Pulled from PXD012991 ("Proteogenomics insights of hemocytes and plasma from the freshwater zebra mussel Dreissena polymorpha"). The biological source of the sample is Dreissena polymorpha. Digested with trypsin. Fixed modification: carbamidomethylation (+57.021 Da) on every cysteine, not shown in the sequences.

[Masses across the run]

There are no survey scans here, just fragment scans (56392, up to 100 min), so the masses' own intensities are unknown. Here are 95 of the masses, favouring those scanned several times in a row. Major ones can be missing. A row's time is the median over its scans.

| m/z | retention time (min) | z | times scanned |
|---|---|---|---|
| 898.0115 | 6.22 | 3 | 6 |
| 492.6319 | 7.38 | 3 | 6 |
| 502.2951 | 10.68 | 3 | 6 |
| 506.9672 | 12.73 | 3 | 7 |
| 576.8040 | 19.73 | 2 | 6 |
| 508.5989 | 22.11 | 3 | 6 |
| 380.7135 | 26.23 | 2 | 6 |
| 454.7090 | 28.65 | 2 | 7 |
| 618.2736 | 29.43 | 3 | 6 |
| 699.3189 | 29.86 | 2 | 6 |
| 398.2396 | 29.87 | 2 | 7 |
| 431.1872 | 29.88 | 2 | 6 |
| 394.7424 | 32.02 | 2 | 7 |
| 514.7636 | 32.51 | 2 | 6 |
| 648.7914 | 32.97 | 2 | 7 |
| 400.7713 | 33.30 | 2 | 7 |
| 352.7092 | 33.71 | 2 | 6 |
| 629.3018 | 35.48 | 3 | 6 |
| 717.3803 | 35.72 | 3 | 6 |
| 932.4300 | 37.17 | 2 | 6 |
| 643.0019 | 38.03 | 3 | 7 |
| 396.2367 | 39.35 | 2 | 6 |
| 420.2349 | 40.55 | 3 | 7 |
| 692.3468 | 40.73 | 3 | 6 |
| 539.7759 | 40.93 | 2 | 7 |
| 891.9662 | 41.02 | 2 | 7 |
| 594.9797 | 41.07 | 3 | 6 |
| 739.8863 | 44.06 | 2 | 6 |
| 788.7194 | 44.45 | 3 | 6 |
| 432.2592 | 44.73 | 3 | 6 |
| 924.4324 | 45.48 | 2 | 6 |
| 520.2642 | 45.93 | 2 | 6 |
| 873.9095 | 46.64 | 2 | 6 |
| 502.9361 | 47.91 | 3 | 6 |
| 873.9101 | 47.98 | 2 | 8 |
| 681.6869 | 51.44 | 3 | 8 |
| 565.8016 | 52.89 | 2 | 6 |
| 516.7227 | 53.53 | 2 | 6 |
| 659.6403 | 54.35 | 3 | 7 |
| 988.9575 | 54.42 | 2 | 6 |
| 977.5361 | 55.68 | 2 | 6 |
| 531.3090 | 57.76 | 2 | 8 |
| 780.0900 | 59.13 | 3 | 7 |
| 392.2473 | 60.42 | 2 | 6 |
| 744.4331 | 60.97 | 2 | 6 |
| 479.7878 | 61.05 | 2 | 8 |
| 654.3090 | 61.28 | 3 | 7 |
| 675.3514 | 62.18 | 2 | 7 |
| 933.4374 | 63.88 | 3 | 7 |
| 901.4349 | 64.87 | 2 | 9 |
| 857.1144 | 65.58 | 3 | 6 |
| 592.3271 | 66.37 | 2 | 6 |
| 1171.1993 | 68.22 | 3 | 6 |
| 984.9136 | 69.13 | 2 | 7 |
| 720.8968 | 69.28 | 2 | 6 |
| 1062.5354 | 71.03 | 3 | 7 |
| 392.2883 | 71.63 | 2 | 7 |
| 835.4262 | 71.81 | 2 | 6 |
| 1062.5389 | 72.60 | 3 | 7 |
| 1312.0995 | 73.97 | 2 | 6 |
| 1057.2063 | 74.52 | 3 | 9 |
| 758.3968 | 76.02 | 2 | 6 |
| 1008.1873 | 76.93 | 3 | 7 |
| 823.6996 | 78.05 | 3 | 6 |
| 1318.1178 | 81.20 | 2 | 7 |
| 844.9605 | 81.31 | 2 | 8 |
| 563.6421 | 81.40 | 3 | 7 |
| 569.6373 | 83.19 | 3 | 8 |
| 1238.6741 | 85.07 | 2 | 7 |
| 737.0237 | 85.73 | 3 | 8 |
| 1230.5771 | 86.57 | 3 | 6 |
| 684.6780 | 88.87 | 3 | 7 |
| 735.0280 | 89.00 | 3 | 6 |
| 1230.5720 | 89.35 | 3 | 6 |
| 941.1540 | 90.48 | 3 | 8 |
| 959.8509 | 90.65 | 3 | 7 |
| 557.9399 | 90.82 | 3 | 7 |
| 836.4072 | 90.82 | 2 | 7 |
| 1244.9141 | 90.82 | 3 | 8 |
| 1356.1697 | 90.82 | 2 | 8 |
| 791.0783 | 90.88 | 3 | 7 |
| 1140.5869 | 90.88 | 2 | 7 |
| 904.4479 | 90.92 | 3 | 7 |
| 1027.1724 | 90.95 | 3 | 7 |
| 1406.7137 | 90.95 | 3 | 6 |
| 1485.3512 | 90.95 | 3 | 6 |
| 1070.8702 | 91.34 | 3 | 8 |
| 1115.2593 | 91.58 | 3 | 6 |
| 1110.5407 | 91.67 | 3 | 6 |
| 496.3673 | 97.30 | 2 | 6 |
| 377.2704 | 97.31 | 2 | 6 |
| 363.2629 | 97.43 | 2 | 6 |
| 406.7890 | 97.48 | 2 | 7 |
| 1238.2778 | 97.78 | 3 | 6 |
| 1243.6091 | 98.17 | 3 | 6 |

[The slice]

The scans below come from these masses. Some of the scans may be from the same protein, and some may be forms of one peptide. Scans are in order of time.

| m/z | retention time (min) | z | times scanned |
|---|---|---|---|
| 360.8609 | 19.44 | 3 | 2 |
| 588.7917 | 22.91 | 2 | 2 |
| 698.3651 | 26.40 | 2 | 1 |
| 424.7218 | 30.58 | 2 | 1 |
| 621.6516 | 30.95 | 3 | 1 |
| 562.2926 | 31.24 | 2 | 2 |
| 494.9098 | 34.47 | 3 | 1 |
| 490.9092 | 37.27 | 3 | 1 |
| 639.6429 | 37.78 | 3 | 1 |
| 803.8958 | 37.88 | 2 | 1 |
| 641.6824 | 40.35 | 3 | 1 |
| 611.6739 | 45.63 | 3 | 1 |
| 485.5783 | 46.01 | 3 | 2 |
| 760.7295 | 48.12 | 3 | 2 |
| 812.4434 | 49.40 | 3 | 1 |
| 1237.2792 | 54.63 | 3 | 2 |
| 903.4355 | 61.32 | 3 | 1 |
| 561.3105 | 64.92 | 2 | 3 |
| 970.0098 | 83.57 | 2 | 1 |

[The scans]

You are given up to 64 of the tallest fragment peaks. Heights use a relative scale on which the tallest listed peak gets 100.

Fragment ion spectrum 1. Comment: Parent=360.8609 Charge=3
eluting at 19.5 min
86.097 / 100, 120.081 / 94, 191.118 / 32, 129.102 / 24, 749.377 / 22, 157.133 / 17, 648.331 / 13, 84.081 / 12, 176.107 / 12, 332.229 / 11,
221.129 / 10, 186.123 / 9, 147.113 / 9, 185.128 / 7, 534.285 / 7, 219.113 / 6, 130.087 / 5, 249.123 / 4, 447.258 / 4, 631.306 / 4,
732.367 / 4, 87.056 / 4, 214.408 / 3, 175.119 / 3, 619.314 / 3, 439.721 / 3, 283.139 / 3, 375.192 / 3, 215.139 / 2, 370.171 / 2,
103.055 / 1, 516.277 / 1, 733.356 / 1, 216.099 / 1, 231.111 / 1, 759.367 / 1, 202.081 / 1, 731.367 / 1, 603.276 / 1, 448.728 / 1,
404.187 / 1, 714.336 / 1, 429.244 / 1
Call: IAFTNSDGKK
Probability: 99%
Source protein: Uncharacterized protein (DPMN_074247, A0A9D3YEM0)
Identified fragments: 84.081 [immonium K-NH3] | 86.097 [immonium L/I] | 87.056 [immonium N] | 120.081 [immonium F] | 129.102 [y1-H2O] | 130.087 [y1-NH3] | 147.113 [y1] | 157.133 [a2] | 185.128 [b2] | 186.123 [int. GK] | 191.118 [int. AF-CO] | 202.081 [int. NS] | 216.099 [int. TN] | 219.113 [int. AF] | 221.129 [int. FT-CO] | 231.111 [int. FT-H2O] | 249.123 [int. FT] | 332.229 [y3] | 375.192 [y7²⁺] | 429.244 [y4-H2O] | 439.721 [y8-H2O²⁺] | 447.258 [y4] | 448.728 [y8²⁺] | 516.277 [y5-H2O] | 534.285 [y5] | 631.306 [y6-NH3] | 648.331 [y6] | 731.367 [y7-H2O] | 749.377 [y7]

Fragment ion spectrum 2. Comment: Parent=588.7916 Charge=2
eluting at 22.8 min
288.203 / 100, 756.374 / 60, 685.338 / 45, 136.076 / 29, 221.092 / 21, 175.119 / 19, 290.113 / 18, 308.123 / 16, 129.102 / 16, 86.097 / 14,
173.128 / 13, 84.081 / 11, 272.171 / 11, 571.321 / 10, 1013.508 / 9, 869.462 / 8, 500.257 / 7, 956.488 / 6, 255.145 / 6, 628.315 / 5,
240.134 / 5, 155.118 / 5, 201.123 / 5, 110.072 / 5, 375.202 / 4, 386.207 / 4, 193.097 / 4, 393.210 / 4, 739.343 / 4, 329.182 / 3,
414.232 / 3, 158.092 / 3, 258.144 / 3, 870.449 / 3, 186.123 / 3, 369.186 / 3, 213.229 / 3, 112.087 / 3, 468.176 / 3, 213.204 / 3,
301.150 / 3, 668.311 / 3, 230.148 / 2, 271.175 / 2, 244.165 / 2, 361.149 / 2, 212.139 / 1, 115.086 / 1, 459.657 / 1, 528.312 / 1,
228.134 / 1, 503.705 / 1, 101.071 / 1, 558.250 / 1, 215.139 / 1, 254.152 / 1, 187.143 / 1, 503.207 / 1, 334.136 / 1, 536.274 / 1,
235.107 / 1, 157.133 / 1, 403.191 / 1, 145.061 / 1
Call: YGSIAGQNNPR
Probability: 99%
Source protein: Uncharacterized protein (DPMN_075698, A0A9D3YKZ8)
Identified fragments: 86.097 [immonium L/I] | 101.071 [immonium Q] | 112.087 [immonium R-NH3] | 136.076 [immonium Y] | 145.061 [int. GS] | 158.092 [y1-NH3] | 173.128 [int. SI-CO] | 175.119 [y1] | 193.097 [a2] | 201.123 [int. SI] | 221.092 [b2] | 240.134 [int. GSI-H2O] | 255.145 [y2-NH3] | 258.144 [int. GSI] | 272.171 [y2] | 290.113 [b3-H2O] | 308.123 [b3] | 329.182 [int. GSIA] | 369.186 [y3-NH3] | 500.257 [y4] | 628.315 [y5] | 668.311 [y6-NH3] | 685.338 [y6] | 739.343 [y7-NH3] | 756.374 [y7] | 869.462 [y8] | 956.488 [y9] | 1013.508 [y10]

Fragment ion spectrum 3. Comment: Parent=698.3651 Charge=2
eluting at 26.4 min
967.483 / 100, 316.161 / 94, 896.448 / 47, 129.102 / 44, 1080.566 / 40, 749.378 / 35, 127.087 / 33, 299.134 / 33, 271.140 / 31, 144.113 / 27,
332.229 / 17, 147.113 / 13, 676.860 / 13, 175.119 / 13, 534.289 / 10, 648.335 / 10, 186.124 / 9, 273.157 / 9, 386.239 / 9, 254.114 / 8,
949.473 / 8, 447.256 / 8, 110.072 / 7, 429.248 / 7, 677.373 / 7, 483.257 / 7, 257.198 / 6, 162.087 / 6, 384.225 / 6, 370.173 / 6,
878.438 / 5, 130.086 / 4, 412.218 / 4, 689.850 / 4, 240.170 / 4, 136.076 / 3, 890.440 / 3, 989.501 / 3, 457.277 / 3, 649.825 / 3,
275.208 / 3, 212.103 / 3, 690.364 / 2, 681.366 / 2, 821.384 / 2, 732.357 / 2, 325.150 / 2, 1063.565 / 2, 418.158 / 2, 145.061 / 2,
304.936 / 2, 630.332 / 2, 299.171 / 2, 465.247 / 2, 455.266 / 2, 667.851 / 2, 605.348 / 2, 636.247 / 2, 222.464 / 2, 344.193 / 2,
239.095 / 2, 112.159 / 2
Compared with scan 1, this peptide measures about 315.15 Da heavier. Recurring here: that scan's y1, y3, y4, y5, y6 and y7.
Call: SGK[Carbamyl]IAFTNSDGKK
Probability: 90%
Source protein: Uncharacterized protein (DPMN_074247, A0A9D3YEM0)
Identified fragments: 129.102 [y1-H2O] | 130.086 [y1-NH3] | 145.061 [b2] | 147.113 [y1] | 186.124 [int. GK] | 257.198 [y2-H2O] | 275.208 [y2] | 299.134 [b3-NH3] | 316.161 [b3] | 332.229 [y3] | 412.218 [b4-NH3] | 418.158 [int. TNSD] | 429.248 [b4] | 447.256 [y4] | 483.257 [b5-NH3] | 534.289 [y5] | 648.335 [y6] | 689.850 [p-NH3²⁺] | 732.357 [y7-NH3] | 749.378 [y7] | 878.438 [y8-H2O] | 896.448 [y8] | 949.473 [b9] | 967.483 [y9] | 1080.566 [y10]

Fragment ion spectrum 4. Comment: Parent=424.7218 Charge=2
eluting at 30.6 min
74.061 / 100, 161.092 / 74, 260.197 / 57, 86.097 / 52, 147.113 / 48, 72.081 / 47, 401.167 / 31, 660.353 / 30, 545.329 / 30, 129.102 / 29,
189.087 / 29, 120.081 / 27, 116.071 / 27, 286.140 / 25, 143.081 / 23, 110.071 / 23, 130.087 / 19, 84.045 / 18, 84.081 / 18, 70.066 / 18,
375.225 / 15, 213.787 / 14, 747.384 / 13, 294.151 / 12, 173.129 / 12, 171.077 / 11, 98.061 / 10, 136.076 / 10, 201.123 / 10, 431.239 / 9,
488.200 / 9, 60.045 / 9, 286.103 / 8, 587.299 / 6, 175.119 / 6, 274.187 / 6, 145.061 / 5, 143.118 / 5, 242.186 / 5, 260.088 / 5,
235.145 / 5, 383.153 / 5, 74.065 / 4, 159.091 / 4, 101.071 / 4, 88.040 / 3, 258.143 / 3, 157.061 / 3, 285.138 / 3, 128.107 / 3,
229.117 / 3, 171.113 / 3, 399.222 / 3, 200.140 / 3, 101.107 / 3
Call: TSDGIDIK
Probability: 90%
Source protein: Uncharacterized protein (DPMN_074247, A0A9D3YEM0)
Identified fragments: 60.045 [immonium S] | 74.061 [a1] | 84.081 [immonium K-NH3] | 86.097 [immonium L/I] | 88.040 [immonium D] | 101.107 [immonium K] | 129.102 [y1-H2O] | 130.087 [y1-NH3] | 143.118 [int. GI-CO] | 147.113 [y1] | 161.092 [a2] | 171.077 [b2-H2O] | 171.113 [int. GI] | 189.087 [b2] | 201.123 [int. ID-CO] | 229.117 [int. ID] | 242.186 [y2-H2O] | 260.088 [int. SDG] | 260.197 [y2] | 286.103 [b3-H2O] | 286.140 [int. DGI] | 375.225 [y3] | 399.222 [int. GIDI] | 401.167 [int. DGID] | 545.329 [y5] | 660.353 [y6] | 747.384 [y7]

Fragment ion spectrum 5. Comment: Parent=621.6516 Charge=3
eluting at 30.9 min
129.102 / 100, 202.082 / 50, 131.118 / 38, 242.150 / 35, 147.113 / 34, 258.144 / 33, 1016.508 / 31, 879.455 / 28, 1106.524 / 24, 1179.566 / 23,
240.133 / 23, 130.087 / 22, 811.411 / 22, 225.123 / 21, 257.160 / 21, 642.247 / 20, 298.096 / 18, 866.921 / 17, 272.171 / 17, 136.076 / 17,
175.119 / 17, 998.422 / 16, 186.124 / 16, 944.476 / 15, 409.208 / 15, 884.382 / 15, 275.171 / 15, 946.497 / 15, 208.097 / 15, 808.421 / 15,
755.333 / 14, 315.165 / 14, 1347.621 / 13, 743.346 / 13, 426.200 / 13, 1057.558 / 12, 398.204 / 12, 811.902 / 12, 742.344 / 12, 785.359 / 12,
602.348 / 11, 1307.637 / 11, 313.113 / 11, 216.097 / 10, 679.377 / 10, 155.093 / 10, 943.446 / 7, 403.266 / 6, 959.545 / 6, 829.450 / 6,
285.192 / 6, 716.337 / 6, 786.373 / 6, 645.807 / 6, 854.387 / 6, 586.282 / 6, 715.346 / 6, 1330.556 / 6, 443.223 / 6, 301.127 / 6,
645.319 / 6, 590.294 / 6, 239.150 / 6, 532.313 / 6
Call: IQSNIQYHAEFEKQK
Probability: 99%
Source protein: Uncharacterized protein (DPMN_075698, A0A9D3YKZ8)
Identified fragments: 129.102 [y1-H2O] | 130.087 [y1-NH3] | 136.076 [immonium Y] | 147.113 [y1] | 225.123 [b2-NH3] | 242.150 [b2] | 257.160 [y2-H2O] | 258.144 [y2-NH3] | 275.171 [y2] | 315.165 [int. SNI] | 403.266 [y3] | 426.200 [b4-NH3] | 443.223 [b4] | 532.313 [y4] | 590.294 [y9²⁺] | 645.319 [y10-H2O²⁺] | 645.807 [y10-NH3²⁺] | 679.377 [y5] | 786.373 [b13-NH3²⁺] | 808.421 [y6] | 811.411 [y13²⁺] | 866.921 [y14-NH3²⁺] | 879.455 [y7] | 1016.508 [y8] | 1179.566 [y9] | 1307.637 [y10]

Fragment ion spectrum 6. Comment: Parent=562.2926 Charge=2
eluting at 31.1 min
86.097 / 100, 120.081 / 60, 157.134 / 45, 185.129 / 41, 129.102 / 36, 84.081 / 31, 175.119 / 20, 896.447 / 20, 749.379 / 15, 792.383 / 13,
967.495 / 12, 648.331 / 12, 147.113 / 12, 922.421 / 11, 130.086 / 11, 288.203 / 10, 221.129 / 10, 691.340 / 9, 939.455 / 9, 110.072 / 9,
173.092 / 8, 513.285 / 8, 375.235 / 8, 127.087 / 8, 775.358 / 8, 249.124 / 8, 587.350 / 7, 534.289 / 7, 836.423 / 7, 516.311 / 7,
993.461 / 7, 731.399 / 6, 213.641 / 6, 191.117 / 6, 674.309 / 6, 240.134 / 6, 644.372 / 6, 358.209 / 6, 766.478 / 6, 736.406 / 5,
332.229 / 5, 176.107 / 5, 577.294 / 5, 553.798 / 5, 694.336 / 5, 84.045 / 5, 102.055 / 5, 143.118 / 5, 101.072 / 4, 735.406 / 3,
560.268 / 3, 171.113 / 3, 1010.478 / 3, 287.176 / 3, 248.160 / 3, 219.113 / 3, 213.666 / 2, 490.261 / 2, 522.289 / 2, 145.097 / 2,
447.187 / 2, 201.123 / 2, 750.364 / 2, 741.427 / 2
Relative to scan 1, the neutral mass is about 43.01 Da heavier. Shared peaks include that scan's b2 and y1. Shifted by that mass: that scan's y3 to 375.235, y4 to 490.261, y5 to 577.294, y6 to 691.340, y7 to 792.383.
Call: IAFTNSDGK[Carbamyl]K
Probability: 85%
Source protein: Uncharacterized protein (DPMN_074247, A0A9D3YEM0)
Identified fragments: 84.081 [immonium K-NH3] | 86.097 [immonium L/I] | 120.081 [immonium F] | 129.102 [y1-H2O] | 130.086 [y1-NH3] | 147.113 [y1] | 157.134 [a2] | 185.129 [b2] | 191.117 [int. AF-CO] | 219.113 [int. AF] | 221.129 [int. FT-CO] | 249.124 [int. FT] | 358.209 [y3-NH3] | 375.235 [y3] | 490.261 [y4] | 560.268 [y5-NH3] | 577.294 [y5] | 674.309 [y6-NH3] | 691.340 [y6] | 775.358 [y7-NH3] | 792.383 [y7] | 922.421 [y8-NH3] | 939.455 [y8] | 993.461 [y9-NH3] | 1010.478 [y9]

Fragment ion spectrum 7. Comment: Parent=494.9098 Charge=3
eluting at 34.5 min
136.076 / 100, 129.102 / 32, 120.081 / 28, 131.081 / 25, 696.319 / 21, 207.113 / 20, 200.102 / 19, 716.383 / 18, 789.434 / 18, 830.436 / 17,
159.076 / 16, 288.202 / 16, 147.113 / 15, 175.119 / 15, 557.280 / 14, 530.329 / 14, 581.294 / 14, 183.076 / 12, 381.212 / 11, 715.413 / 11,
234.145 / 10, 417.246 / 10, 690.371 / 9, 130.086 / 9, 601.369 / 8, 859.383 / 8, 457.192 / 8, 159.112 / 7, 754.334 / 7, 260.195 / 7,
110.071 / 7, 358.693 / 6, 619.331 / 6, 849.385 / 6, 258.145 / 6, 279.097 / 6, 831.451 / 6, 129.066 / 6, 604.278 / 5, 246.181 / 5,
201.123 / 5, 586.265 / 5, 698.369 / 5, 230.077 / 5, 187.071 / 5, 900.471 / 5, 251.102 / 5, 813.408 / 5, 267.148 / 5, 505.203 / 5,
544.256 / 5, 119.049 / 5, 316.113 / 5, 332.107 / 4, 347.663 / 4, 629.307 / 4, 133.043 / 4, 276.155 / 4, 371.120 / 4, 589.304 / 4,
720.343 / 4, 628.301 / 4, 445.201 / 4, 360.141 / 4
Call: CDKTVYPTEELK
Probability: 99%
Source protein: Uncharacterized protein (DPMN_075698, A0A9D3YKZ8)
Identified fragments: 129.102 [y1-H2O] | 130.086 [y1-NH3] | 133.043 [a1] | 136.076 [immonium Y] | 147.113 [y1] | 260.195 [y2] | 358.693 [y6²⁺] | 360.141 [int. TEE] | 457.192 [int. PTEE] | 505.203 [b4] | 586.265 [b5-H2O] | 604.278 [b5] | 619.331 [y5] | 698.369 [y6-H2O] | 716.383 [y6]

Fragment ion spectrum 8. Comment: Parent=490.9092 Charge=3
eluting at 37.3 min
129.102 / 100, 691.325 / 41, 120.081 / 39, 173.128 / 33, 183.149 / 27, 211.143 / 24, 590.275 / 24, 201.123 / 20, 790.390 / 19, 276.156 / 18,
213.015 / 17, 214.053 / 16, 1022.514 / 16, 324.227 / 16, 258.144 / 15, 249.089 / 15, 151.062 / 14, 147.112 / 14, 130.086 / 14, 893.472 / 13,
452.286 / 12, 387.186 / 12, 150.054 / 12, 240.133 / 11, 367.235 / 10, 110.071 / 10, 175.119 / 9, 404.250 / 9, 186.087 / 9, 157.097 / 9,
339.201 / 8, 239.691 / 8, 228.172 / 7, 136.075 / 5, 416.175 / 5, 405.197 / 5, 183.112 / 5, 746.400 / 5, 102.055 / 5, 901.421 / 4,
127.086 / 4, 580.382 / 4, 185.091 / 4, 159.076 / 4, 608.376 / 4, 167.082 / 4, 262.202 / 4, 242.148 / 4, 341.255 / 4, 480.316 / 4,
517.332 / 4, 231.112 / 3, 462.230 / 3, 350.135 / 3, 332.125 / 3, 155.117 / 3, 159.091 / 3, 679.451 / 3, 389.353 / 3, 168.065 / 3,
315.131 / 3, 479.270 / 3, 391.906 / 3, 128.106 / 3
Call: TM[Oxidation]TVEFDNLKEK
Probability: 99%
Source protein: Uncharacterized protein (DPMN_074247, A0A9D3YEM0)
Identified fragments: 102.055 [immonium E] | 120.081 [immonium F] | 129.102 [y1-H2O] | 130.086 [y1-NH3] | 147.112 [y1] | 185.091 [b2-CH4SO] | 249.089 [b2] | 258.144 [y2-H2O] | 276.156 [y2] | 332.125 [b3-H2O] | 350.135 [b3] | 404.250 [y3] | 517.332 [y4] | 746.400 [y6] | 893.472 [y7] | 1022.514 [y8]
Probably mixed in: VKPLLQVTGQEEK (3+, m/z 490.28): 228.172 [b2] | 405.197 [y3] | 590.275 [y5] | 679.451 [b6] | 691.325 [y6] | 790.390 [y7]

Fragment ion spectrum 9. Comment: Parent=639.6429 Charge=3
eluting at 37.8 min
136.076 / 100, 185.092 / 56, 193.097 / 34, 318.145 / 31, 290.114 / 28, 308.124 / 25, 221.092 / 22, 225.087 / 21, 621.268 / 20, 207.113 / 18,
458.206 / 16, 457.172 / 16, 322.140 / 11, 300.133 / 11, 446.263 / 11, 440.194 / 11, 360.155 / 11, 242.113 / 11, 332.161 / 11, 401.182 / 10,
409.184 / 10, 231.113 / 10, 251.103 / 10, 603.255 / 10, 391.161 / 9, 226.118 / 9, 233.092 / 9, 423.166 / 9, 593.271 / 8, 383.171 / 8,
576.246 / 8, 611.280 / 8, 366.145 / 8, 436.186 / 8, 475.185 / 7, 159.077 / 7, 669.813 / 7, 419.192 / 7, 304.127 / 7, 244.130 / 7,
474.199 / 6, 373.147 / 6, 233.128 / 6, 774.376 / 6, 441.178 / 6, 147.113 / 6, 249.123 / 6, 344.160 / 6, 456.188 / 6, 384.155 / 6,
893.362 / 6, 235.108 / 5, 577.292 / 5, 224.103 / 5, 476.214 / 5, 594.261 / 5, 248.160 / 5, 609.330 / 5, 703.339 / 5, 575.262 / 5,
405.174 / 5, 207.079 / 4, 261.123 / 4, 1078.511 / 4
Call: GYDKLPYCTAHYPTTK at M+2
Probability: 70%
Source protein: Uncharacterized protein (DPMN_075698, A0A9D3YKZ8), if the peptide is right
Identified fragments: 136.076 [immonium Y] | 147.113 [y1] | 193.097 [a2] | 221.092 [b2] | 248.160 [y2] | 308.124 [a3] | 446.263 [y4] | 577.292 [b5] | 609.330 [y5] | 669.813 [y11²⁺] | 1078.511 [y9]

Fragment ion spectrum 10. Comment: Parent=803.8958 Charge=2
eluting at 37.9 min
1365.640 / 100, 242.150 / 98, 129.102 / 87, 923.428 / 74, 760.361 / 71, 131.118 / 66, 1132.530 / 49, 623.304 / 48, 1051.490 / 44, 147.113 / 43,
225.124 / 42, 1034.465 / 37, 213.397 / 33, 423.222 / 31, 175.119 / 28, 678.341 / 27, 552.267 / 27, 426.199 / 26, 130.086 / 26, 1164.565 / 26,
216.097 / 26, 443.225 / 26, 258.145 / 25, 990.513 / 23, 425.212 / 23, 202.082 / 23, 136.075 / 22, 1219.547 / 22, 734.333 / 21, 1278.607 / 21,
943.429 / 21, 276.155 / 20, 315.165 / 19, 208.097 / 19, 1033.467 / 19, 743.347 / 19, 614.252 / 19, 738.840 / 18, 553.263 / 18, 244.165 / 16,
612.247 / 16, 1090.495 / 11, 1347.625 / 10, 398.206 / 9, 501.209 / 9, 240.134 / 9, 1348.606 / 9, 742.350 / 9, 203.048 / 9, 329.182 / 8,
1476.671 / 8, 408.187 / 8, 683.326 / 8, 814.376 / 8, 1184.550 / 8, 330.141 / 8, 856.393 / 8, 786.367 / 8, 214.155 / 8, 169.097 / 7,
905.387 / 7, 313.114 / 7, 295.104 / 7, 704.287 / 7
Compared with scan 5, this peptide measures about 256.16 Da lighter. Recurring here: scan 5's b2, b4 and y1. Shifted by that mass: scan 5's y4 to 276.155 (y2 here), y5 to 423.222 (y3 here), y6 to 552.267 (y4 here), y7 to 623.304 (y5 here), y8 to 760.361 (y6 here).
Call: IQSNIQYHAEFEK
Probability: 99%
Source protein: Uncharacterized protein (DPMN_075698, A0A9D3YKZ8)
Identified fragments: 129.102 [y1-H2O] | 130.086 [y1-NH3] | 136.075 [immonium Y] | 147.113 [y1] | 202.082 [int. SN] | 214.155 [a2] | 216.097 [int. QS] | 225.124 [b2-NH3] | 242.150 [b2] | 258.145 [y2-H2O] | 276.155 [y2] | 315.165 [int. SNI] | 329.182 [b3] | 330.141 [int. QSN] | 423.222 [y3] | 425.212 [b4-H2O] | 426.199 [b4-NH3] | 443.225 [b4] | 501.209 [int. YHAE] | 552.267 [y4] | 623.304 [y5] | 683.326 [y11²⁺] | 738.840 [y12-NH3²⁺] | 742.350 [y6-H2O] | 760.361 [y6] | 923.428 [y7] | 1033.467 [y8-H2O] | 1034.465 [y8-NH3] | 1051.490 [y8] | 1164.565 [y9] | 1278.607 [y10] | 1347.625 [y11-H2O] | 1348.606 [y11-NH3] | 1365.640 [y11] | 1476.671 [y12-NH3]

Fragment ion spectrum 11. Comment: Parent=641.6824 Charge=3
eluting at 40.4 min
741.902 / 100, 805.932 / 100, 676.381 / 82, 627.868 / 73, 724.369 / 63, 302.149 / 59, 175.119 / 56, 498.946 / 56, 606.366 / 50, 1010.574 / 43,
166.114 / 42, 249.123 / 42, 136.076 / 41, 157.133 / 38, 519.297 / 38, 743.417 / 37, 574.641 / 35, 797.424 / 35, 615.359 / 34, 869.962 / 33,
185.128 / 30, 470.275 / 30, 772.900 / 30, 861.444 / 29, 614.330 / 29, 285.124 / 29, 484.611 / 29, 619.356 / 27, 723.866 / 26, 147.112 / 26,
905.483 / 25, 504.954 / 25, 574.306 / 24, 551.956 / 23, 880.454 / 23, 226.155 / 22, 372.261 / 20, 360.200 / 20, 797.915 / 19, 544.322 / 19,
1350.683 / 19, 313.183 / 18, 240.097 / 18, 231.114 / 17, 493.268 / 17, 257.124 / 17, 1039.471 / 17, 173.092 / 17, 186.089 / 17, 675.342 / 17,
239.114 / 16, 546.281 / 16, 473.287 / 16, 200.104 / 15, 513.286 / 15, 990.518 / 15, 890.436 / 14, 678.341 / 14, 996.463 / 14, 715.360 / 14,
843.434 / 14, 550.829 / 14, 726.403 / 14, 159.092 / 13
Call: LAQQMANRPAVQAALGQR
Probability: 99%
Source protein: Chromatin target of PRMT1 protein C-terminal domain-containing protein (DPMN_007479, A0A9D4MUE1)
Identified fragments: 157.133 [a2] | 175.119 [y1] | 185.128 [b2] | 360.200 [y3] | 473.287 [y4] | 544.322 [y5] | 615.359 [y6] | 676.381 [y13²⁺] | 741.902 [y14²⁺] | 743.417 [y7] | 797.424 [y15-NH3²⁺] | 805.932 [y15²⁺] | 861.444 [y16-NH3²⁺] | 869.962 [y16²⁺] | 905.483 [y17²⁺] | 1010.574 [y10]

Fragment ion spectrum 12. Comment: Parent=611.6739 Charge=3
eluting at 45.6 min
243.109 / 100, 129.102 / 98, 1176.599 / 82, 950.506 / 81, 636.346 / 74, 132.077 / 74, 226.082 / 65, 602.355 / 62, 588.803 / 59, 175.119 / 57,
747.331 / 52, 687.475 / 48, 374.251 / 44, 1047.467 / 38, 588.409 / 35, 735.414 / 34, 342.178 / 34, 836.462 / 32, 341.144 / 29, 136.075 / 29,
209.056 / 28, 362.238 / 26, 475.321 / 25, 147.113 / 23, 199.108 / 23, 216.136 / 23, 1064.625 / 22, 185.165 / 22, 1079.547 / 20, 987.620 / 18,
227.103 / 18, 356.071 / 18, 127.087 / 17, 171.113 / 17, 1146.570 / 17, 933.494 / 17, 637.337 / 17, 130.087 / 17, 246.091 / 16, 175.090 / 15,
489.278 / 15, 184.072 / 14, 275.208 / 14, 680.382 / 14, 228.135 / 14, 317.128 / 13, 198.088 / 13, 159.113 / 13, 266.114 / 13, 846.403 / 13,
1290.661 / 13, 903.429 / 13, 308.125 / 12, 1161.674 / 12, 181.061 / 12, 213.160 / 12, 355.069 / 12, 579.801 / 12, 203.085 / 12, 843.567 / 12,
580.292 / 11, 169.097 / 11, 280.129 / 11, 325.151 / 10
Call: KPDQYDVGSGVVLLSKK
Probability: 99%
Source protein: Uncharacterized protein (DPMN_074247, A0A9D3YEM0)
Identified fragments: 129.102 [y1-H2O] | 130.087 [y1-NH3] | 136.075 [immonium Y] | 147.113 [y1] | 275.208 [y2] | 362.238 [y3] | 475.321 [y4] | 588.409 [y5] | 687.475 [y6] | 747.331 [b6] | 843.567 [y8] | 846.403 [b7] | 903.429 [b8] | 987.620 [y10] | 1047.467 [b10]

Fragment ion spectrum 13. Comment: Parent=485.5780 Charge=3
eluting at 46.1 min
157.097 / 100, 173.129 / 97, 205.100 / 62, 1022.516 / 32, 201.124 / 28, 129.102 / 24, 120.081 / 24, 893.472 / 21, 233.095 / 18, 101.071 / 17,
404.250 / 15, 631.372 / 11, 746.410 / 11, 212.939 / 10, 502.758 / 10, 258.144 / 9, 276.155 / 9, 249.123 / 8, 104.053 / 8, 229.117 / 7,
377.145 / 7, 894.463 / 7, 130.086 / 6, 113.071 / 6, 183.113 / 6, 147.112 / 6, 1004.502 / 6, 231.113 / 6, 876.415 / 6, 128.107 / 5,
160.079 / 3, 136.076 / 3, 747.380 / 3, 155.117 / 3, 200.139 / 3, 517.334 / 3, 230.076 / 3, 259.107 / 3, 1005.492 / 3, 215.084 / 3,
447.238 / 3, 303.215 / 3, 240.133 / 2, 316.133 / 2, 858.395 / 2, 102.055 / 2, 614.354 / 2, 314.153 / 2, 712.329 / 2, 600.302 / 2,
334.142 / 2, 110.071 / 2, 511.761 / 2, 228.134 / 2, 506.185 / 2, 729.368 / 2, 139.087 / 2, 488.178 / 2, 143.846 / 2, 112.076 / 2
Against scan 8, the neutral mass is about 15.99 Da lighter. Shared peaks include that scan's y1, y2, y3, y4, y6, y7 and y8. Moved by the same mass: scan 8's b2 to 233.095, b3 to 334.142.
Call: TMTVEFDNLKEK
Probability: 99%
Source protein: Uncharacterized protein (DPMN_074247, A0A9D3YEM0)
Identified fragments: 102.055 [immonium E] | 104.053 [immonium M] | 120.081 [immonium F] | 129.102 [y1-H2O] | 130.086 [y1-NH3] | 147.112 [y1] | 173.129 [int. TV-CO] | 183.113 [int. TV-H2O] | 200.139 [int. NL-CO] | 201.124 [int. TV] | 205.100 [a2] | 215.084 [b2-H2O] | 228.134 [int. NL] | 229.117 [int. VE] | 230.076 [int. DN] | 233.095 [b2] | 258.144 [y2-H2O] | 276.155 [y2] | 316.133 [b3-H2O] | 334.142 [b3] | 377.145 [int. FDN] | 404.250 [y3] | 447.238 [y7²⁺] | 502.758 [y8-H2O²⁺] | 506.185 [int. EFDN] | 511.761 [y8²⁺] | 517.334 [y4] | 614.354 [y5-NH3] | 631.372 [y5] | 729.368 [y6-NH3] | 746.410 [y6] | 893.472 [y7] | 1004.502 [y8-H2O] | 1005.492 [y8-NH3] | 1022.516 [y8]

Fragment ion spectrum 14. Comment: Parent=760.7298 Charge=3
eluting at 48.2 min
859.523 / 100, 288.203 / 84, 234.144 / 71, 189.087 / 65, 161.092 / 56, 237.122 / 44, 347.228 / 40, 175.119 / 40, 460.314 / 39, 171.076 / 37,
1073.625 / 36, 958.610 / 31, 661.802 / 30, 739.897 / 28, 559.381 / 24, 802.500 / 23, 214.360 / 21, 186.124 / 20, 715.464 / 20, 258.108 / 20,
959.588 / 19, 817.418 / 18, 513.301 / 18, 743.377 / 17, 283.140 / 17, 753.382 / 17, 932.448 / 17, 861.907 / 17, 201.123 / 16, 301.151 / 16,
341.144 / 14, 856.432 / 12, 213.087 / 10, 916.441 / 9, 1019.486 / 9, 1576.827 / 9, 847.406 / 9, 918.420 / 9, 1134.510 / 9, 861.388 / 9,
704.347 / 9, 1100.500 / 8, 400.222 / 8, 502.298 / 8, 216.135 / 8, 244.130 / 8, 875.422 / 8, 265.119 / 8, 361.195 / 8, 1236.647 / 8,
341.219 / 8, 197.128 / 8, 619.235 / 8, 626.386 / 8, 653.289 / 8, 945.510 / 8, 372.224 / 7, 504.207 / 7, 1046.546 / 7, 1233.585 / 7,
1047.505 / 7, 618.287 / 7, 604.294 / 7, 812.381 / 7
Call: STSDGKKPDQYDVGSGVVLLSK
Probability: 99%
Source protein: a variant or close relative of Uncharacterized protein (DPMN_074247, A0A9D3YEM0)
Identified fragments: 161.092 [a2] | 171.076 [b2-H2O] | 186.124 [int. GK] | 189.087 [b2] | 201.123 [int. LS] | 213.087 [int. PD] | 216.135 [y2-H2O] | 234.144 [y2] | 244.130 [int. VGS] | 258.108 [b3-H2O] | 301.151 [int. DGK] | 341.144 [int. PDQ] | 347.228 [y3] | 460.314 [y4] | 504.207 [int. PDQY] | 559.381 [y5] | 604.294 [b11²⁺] | 619.235 [int. PDQYD] | 653.289 [b12-NH3²⁺] | 661.802 [b12²⁺] | 704.347 [b7] | 715.464 [y7] | 802.500 [y8] | 859.523 [y9] | 861.388 [b17²⁺] | 916.441 [b9] | 945.510 [y18²⁺] | 958.610 [y10] | 1046.546 [y20²⁺] | 1073.625 [y11] | 1576.827 [y15]

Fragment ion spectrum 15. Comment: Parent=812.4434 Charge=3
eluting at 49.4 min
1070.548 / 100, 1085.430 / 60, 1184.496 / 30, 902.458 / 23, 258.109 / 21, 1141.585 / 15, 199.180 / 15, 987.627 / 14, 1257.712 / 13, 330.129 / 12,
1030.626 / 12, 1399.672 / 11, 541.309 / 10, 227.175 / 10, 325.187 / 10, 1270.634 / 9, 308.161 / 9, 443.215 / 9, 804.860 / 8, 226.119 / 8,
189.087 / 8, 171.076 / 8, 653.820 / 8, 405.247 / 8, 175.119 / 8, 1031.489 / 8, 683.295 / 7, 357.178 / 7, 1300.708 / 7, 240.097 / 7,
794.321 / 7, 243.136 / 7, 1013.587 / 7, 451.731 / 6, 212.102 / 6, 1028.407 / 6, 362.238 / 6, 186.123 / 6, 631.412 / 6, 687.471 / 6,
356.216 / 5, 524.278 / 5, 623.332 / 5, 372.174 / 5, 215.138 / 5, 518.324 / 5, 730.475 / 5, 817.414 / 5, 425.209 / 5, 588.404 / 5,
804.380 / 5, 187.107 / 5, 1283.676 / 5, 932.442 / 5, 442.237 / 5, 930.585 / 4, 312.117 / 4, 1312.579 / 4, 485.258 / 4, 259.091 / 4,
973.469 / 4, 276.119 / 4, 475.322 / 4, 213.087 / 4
Call: STSVGKKPDQYDVGSGVVLLSK[Carbamyl]K
Probability: 35%
Source protein: Uncharacterized protein (DPMN_074247, A0A9D3YEM0), if the peptide is right
Identified fragments: 171.076 [b2-H2O] | 189.087 [b2] | 258.109 [b3-H2O] | 276.119 [b3] | 357.178 [b4-H2O] | 405.247 [y3] | 442.237 [b9-NH3²⁺] | 518.324 [y4] | 631.412 [y5] | 653.820 [b12²⁺] | 730.475 [y6] | 817.414 [y15-NH3²⁺] | 1013.587 [y10-NH3] | 1030.626 [y10]

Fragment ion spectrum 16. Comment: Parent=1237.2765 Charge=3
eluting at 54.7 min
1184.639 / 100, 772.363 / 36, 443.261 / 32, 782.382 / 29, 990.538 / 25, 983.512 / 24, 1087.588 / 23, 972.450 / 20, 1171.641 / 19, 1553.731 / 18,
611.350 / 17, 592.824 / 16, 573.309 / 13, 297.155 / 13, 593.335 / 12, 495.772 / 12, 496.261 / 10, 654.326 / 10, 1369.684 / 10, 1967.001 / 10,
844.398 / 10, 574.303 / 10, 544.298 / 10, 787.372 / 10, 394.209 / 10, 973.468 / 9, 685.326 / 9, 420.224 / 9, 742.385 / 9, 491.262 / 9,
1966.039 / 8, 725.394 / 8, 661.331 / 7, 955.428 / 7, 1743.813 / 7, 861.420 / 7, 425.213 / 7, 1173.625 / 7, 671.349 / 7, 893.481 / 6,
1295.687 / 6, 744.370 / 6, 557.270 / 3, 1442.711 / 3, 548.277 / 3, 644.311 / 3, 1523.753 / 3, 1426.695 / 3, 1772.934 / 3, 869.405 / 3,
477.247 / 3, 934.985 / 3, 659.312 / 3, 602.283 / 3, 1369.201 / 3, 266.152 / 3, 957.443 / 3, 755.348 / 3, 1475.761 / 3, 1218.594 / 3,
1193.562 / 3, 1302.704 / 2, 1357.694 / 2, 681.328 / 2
Call: GQPAQQAYQPPAQSYQPPPQAYQPPPPANPAPAAGK at M+1
Probability: 80%
Source protein: Uncharacterized protein (DPMN_075698, A0A9D3YKZ8), if the peptide is right
Identified fragments: 266.152 [int. PPA] | 297.155 [int. QPA] | 394.209 [int. QPPA] | 420.224 [int. QPPP] | 425.213 [int. QPAQ] | 443.261 [y5] | 477.247 [int. PPPAN] | 491.262 [int. PPPQA] | 495.772 [y11²⁺] | 544.298 [y12²⁺] | 557.270 [int. PPQAY] | 592.824 [y13²⁺] | 611.350 [y7] | 654.326 [int. PPPQAY] | 659.312 [int. PAQQAY] | 681.328 [b7] | 685.326 [int. PPQAYQ] | 725.394 [y8] | 844.398 [b8] | 893.481 [y10] | 934.985 [y19²⁺] | 955.428 [b9-NH3] | 972.450 [b9] | 983.512 [y20²⁺] | 990.538 [y11] | 1087.588 [y12] | 1184.639 [y13] | 1295.687 [y14-NH3] | 1369.201 [y27²⁺] | 1475.761 [y15] | 1743.813 [b16]

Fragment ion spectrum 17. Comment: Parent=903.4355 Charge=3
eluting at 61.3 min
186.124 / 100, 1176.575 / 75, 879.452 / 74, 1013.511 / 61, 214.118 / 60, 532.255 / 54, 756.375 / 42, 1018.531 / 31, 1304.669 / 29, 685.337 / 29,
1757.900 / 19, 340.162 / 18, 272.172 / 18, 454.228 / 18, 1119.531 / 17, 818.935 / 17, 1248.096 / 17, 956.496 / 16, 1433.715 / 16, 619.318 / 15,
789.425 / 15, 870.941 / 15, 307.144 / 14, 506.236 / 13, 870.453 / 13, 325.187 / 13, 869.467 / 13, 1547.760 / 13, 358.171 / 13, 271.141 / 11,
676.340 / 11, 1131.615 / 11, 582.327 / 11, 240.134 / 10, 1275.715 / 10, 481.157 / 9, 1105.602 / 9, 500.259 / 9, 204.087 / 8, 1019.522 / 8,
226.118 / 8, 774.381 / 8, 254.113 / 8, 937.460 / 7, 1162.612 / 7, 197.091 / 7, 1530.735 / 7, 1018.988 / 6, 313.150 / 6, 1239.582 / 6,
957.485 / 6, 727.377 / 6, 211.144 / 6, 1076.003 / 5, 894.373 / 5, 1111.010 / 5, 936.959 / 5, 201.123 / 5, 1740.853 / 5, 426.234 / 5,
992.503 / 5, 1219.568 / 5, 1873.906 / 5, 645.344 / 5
Relative to scan 2, the neutral mass is about 1531.72 Da heavier. The peaks in common include scan 2's y2, y4, y6, y7, y8, y9 and y10.
Call: NVGSISDYDPLNEKYGSIAGQNNPR
Probability: 99%
Source protein: Uncharacterized protein (DPMN_075698, A0A9D3YKZ8)
Identified fragments: 186.124 [a2] | 197.091 [b2-NH3] | 201.123 [int. SI] | 211.144 [int. PL] | 214.118 [b2] | 254.113 [b3-NH3] | 271.141 [b3] | 272.172 [y2] | 325.187 [int. PLN] | 340.162 [b4-H2O] | 358.171 [b4] | 454.228 [b5-NH3] | 481.157 [int. SDYD] | 500.259 [y4] | 582.327 [int. PLNEK] | 685.337 [y6] | 756.375 [y7] | 774.381 [y14²⁺] | 869.467 [y8] | 870.453 [y16-H2O²⁺] | 870.941 [y16-NH3²⁺] | 879.452 [y16²⁺] | 936.959 [y17²⁺] | 937.460 [y17²⁺ iso1] | 956.496 [y9] | 1013.511 [y10] | 1076.003 [y19²⁺] | 1111.010 [y20-NH3²⁺] | 1119.531 [y20²⁺] | 1176.575 [y11] | 1219.568 [y22²⁺] | 1239.582 [y23-NH3²⁺] | 1248.096 [y23²⁺] | 1304.669 [y12] | 1433.715 [y13] | 1530.735 [y14-NH3] | 1547.760 [y14] | 1740.853 [y16-NH3] | 1757.900 [y16]

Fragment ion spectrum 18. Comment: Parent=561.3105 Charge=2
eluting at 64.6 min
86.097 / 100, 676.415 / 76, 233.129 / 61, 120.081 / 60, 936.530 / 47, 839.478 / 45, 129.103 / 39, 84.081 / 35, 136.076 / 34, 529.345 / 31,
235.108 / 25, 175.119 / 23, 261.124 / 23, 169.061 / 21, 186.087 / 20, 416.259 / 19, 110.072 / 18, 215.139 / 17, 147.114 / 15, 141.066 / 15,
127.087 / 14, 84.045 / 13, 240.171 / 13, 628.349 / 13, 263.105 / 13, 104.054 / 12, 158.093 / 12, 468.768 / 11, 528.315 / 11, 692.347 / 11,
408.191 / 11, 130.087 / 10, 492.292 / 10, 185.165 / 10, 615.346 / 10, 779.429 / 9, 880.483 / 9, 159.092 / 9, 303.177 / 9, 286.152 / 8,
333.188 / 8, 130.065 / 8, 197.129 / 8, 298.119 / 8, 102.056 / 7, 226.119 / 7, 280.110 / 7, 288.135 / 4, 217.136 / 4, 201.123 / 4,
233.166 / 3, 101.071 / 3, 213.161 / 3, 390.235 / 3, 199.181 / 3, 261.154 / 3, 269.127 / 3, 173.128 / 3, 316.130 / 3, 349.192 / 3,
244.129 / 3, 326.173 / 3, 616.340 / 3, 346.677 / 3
Call: ANPYFLLQR
Probability: 99%
Source protein: TBC1 domain family member 9 (DPMN_053640, A0A9D4CMH3)
Identified fragments: 84.045 [immonium Q-NH3] | 86.097 [immonium L/I] | 101.071 [immonium Q] | 120.081 [immonium F] | 136.076 [immonium Y] | 158.093 [a2] | 169.061 [b2-NH3] | 175.119 [y1] | 186.087 [b2] | 233.129 [int. PY-CO] | 261.124 [int. PY] | 286.152 [y2-NH3] | 303.177 [y2] | 408.191 [int. PYF] | 416.259 [y3] | 468.768 [y7²⁺] | 529.345 [y4] | 676.415 [y5] | 839.478 [y6] | 936.530 [y7]

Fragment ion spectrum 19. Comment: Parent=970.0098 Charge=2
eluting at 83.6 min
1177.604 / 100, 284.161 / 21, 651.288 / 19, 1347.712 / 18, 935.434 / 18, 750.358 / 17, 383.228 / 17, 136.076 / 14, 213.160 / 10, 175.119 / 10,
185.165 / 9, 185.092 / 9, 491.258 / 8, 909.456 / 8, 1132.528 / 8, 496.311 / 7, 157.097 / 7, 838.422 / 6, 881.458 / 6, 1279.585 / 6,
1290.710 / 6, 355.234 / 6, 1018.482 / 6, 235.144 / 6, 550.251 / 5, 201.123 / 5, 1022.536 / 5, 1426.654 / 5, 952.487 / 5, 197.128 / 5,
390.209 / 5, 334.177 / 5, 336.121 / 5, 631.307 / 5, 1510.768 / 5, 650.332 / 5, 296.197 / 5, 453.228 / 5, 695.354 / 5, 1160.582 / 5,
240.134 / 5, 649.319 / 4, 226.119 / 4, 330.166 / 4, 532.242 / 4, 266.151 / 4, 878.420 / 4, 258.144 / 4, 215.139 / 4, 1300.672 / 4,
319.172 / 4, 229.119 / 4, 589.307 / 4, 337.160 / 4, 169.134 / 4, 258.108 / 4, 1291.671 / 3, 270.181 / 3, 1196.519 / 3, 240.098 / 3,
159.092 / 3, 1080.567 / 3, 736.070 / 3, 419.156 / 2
Call: VLTDYGLPQASVIEMFR
Probability: 90%
Source protein: EF-hand domain-containing protein (DPMN_014592, A0A9D4N6A1)
Identified fragments: 136.076 [immonium Y] | 175.119 [y1] | 185.165 [a2] | 197.128 [int. LT-H2O] | 213.160 [b2] | 215.139 [int. LT] | 226.119 [int. PQ] | 240.134 [int. ASV-H2O] | 258.144 [int. ASV] | 296.197 [b3-H2O] | 330.166 [int. LTD] | 334.177 [int. YGL] | 336.121 [int. DYG] | 453.228 [y3] | 589.307 [y10²⁺] | 631.307 [b6-H2O] | 649.319 [b6] | 695.354 [y5] | 881.458 [y7] | 952.487 [y8] | 1160.582 [y10-NH3] | 1177.604 [y10] | 1347.712 [y12] | 1510.768 [y13]

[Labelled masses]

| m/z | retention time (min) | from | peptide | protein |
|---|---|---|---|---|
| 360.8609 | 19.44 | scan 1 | IAFTNSDGKK | Uncharacterized protein (A0A9D3YEM0) |
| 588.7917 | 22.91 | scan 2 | YGSIAGQNNPR | Uncharacterized protein (A0A9D3YKZ8) |
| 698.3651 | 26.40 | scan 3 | SGK[Carbamyl]IAFTNSDGKK | Uncharacterized protein (A0A9D3YEM0) |
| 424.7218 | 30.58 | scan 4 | TSDGIDIK | Uncharacterized protein (A0A9D3YEM0) |
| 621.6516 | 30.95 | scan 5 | IQSNIQYHAEFEKQK | Uncharacterized protein (A0A9D3YKZ8) |
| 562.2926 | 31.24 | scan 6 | IAFTNSDGK[Carbamyl]K | Uncharacterized protein (A0A9D3YEM0) |
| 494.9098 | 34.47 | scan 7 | CDKTVYPTEELK | Uncharacterized protein (A0A9D3YKZ8) |
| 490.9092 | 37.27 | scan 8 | TM[Oxidation]TVEFDNLKEK | Uncharacterized protein (A0A9D3YEM0) |
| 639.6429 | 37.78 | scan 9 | GYDKLPYCTAHYPTTK at M+2 (uncertain) | Uncharacterized protein (A0A9D3YKZ8), if the peptide is right |
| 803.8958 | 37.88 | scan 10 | IQSNIQYHAEFEK | Uncharacterized protein (A0A9D3YKZ8) |
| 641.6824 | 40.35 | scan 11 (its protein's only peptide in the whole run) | LAQQMANRPAVQAALGQR | Chromatin target of PRMT1 protein C-terminal domain-containing protein (A0A9D4MUE1) (rests on one peptide) |
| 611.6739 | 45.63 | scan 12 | KPDQYDVGSGVVLLSKK | Uncharacterized protein (A0A9D3YEM0) |
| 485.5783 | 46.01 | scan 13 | TMTVEFDNLKEK | Uncharacterized protein (A0A9D3YEM0) |
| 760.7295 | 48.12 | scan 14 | STSDGKKPDQYDVGSGVVLLSK | a variant or close relative of Uncharacterized protein (A0A9D3YEM0) |
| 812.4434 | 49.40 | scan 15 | STSVGKKPDQYDVGSGVVLLSK[Carbamyl]K (only a guess) | Uncharacterized protein (A0A9D3YEM0), if the peptide is right |
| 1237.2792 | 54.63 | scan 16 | GQPAQQAYQPPAQSYQPPPQAYQPPPPANPAPAAGK at M+1 (uncertain) | Uncharacterized protein (A0A9D3YKZ8), if the peptide is right |
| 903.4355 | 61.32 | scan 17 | NVGSISDYDPLNEKYGSIAGQNNPR | Uncharacterized protein (A0A9D3YKZ8) |
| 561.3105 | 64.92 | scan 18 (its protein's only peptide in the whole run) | ANPYFLLQR | TBC1 domain family member 9 (A0A9D4CMH3) (rests on one peptide) |
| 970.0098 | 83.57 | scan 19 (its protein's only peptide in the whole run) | VLTDYGLPQASVIEMFR | EF-hand domain-containing protein (A0A9D4N6A1) (rests on one peptide) |

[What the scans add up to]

- Scans 1, 3, 4, 6, 8, 12, 13 and 14: 6 peptides of Uncharacterized protein (DPMN_074247, A0A9D3YEM0) or of its close relatives. Scan 15 may belong here too.
- Scans 2, 5, 7, 10 and 17: 5 peptides of Uncharacterized protein (DPMN_075698, A0A9D3YKZ8). These scans cover residues 9-20, 81-95 and 208-232 of its 327 residues. Scans 9 and 16 may belong here too.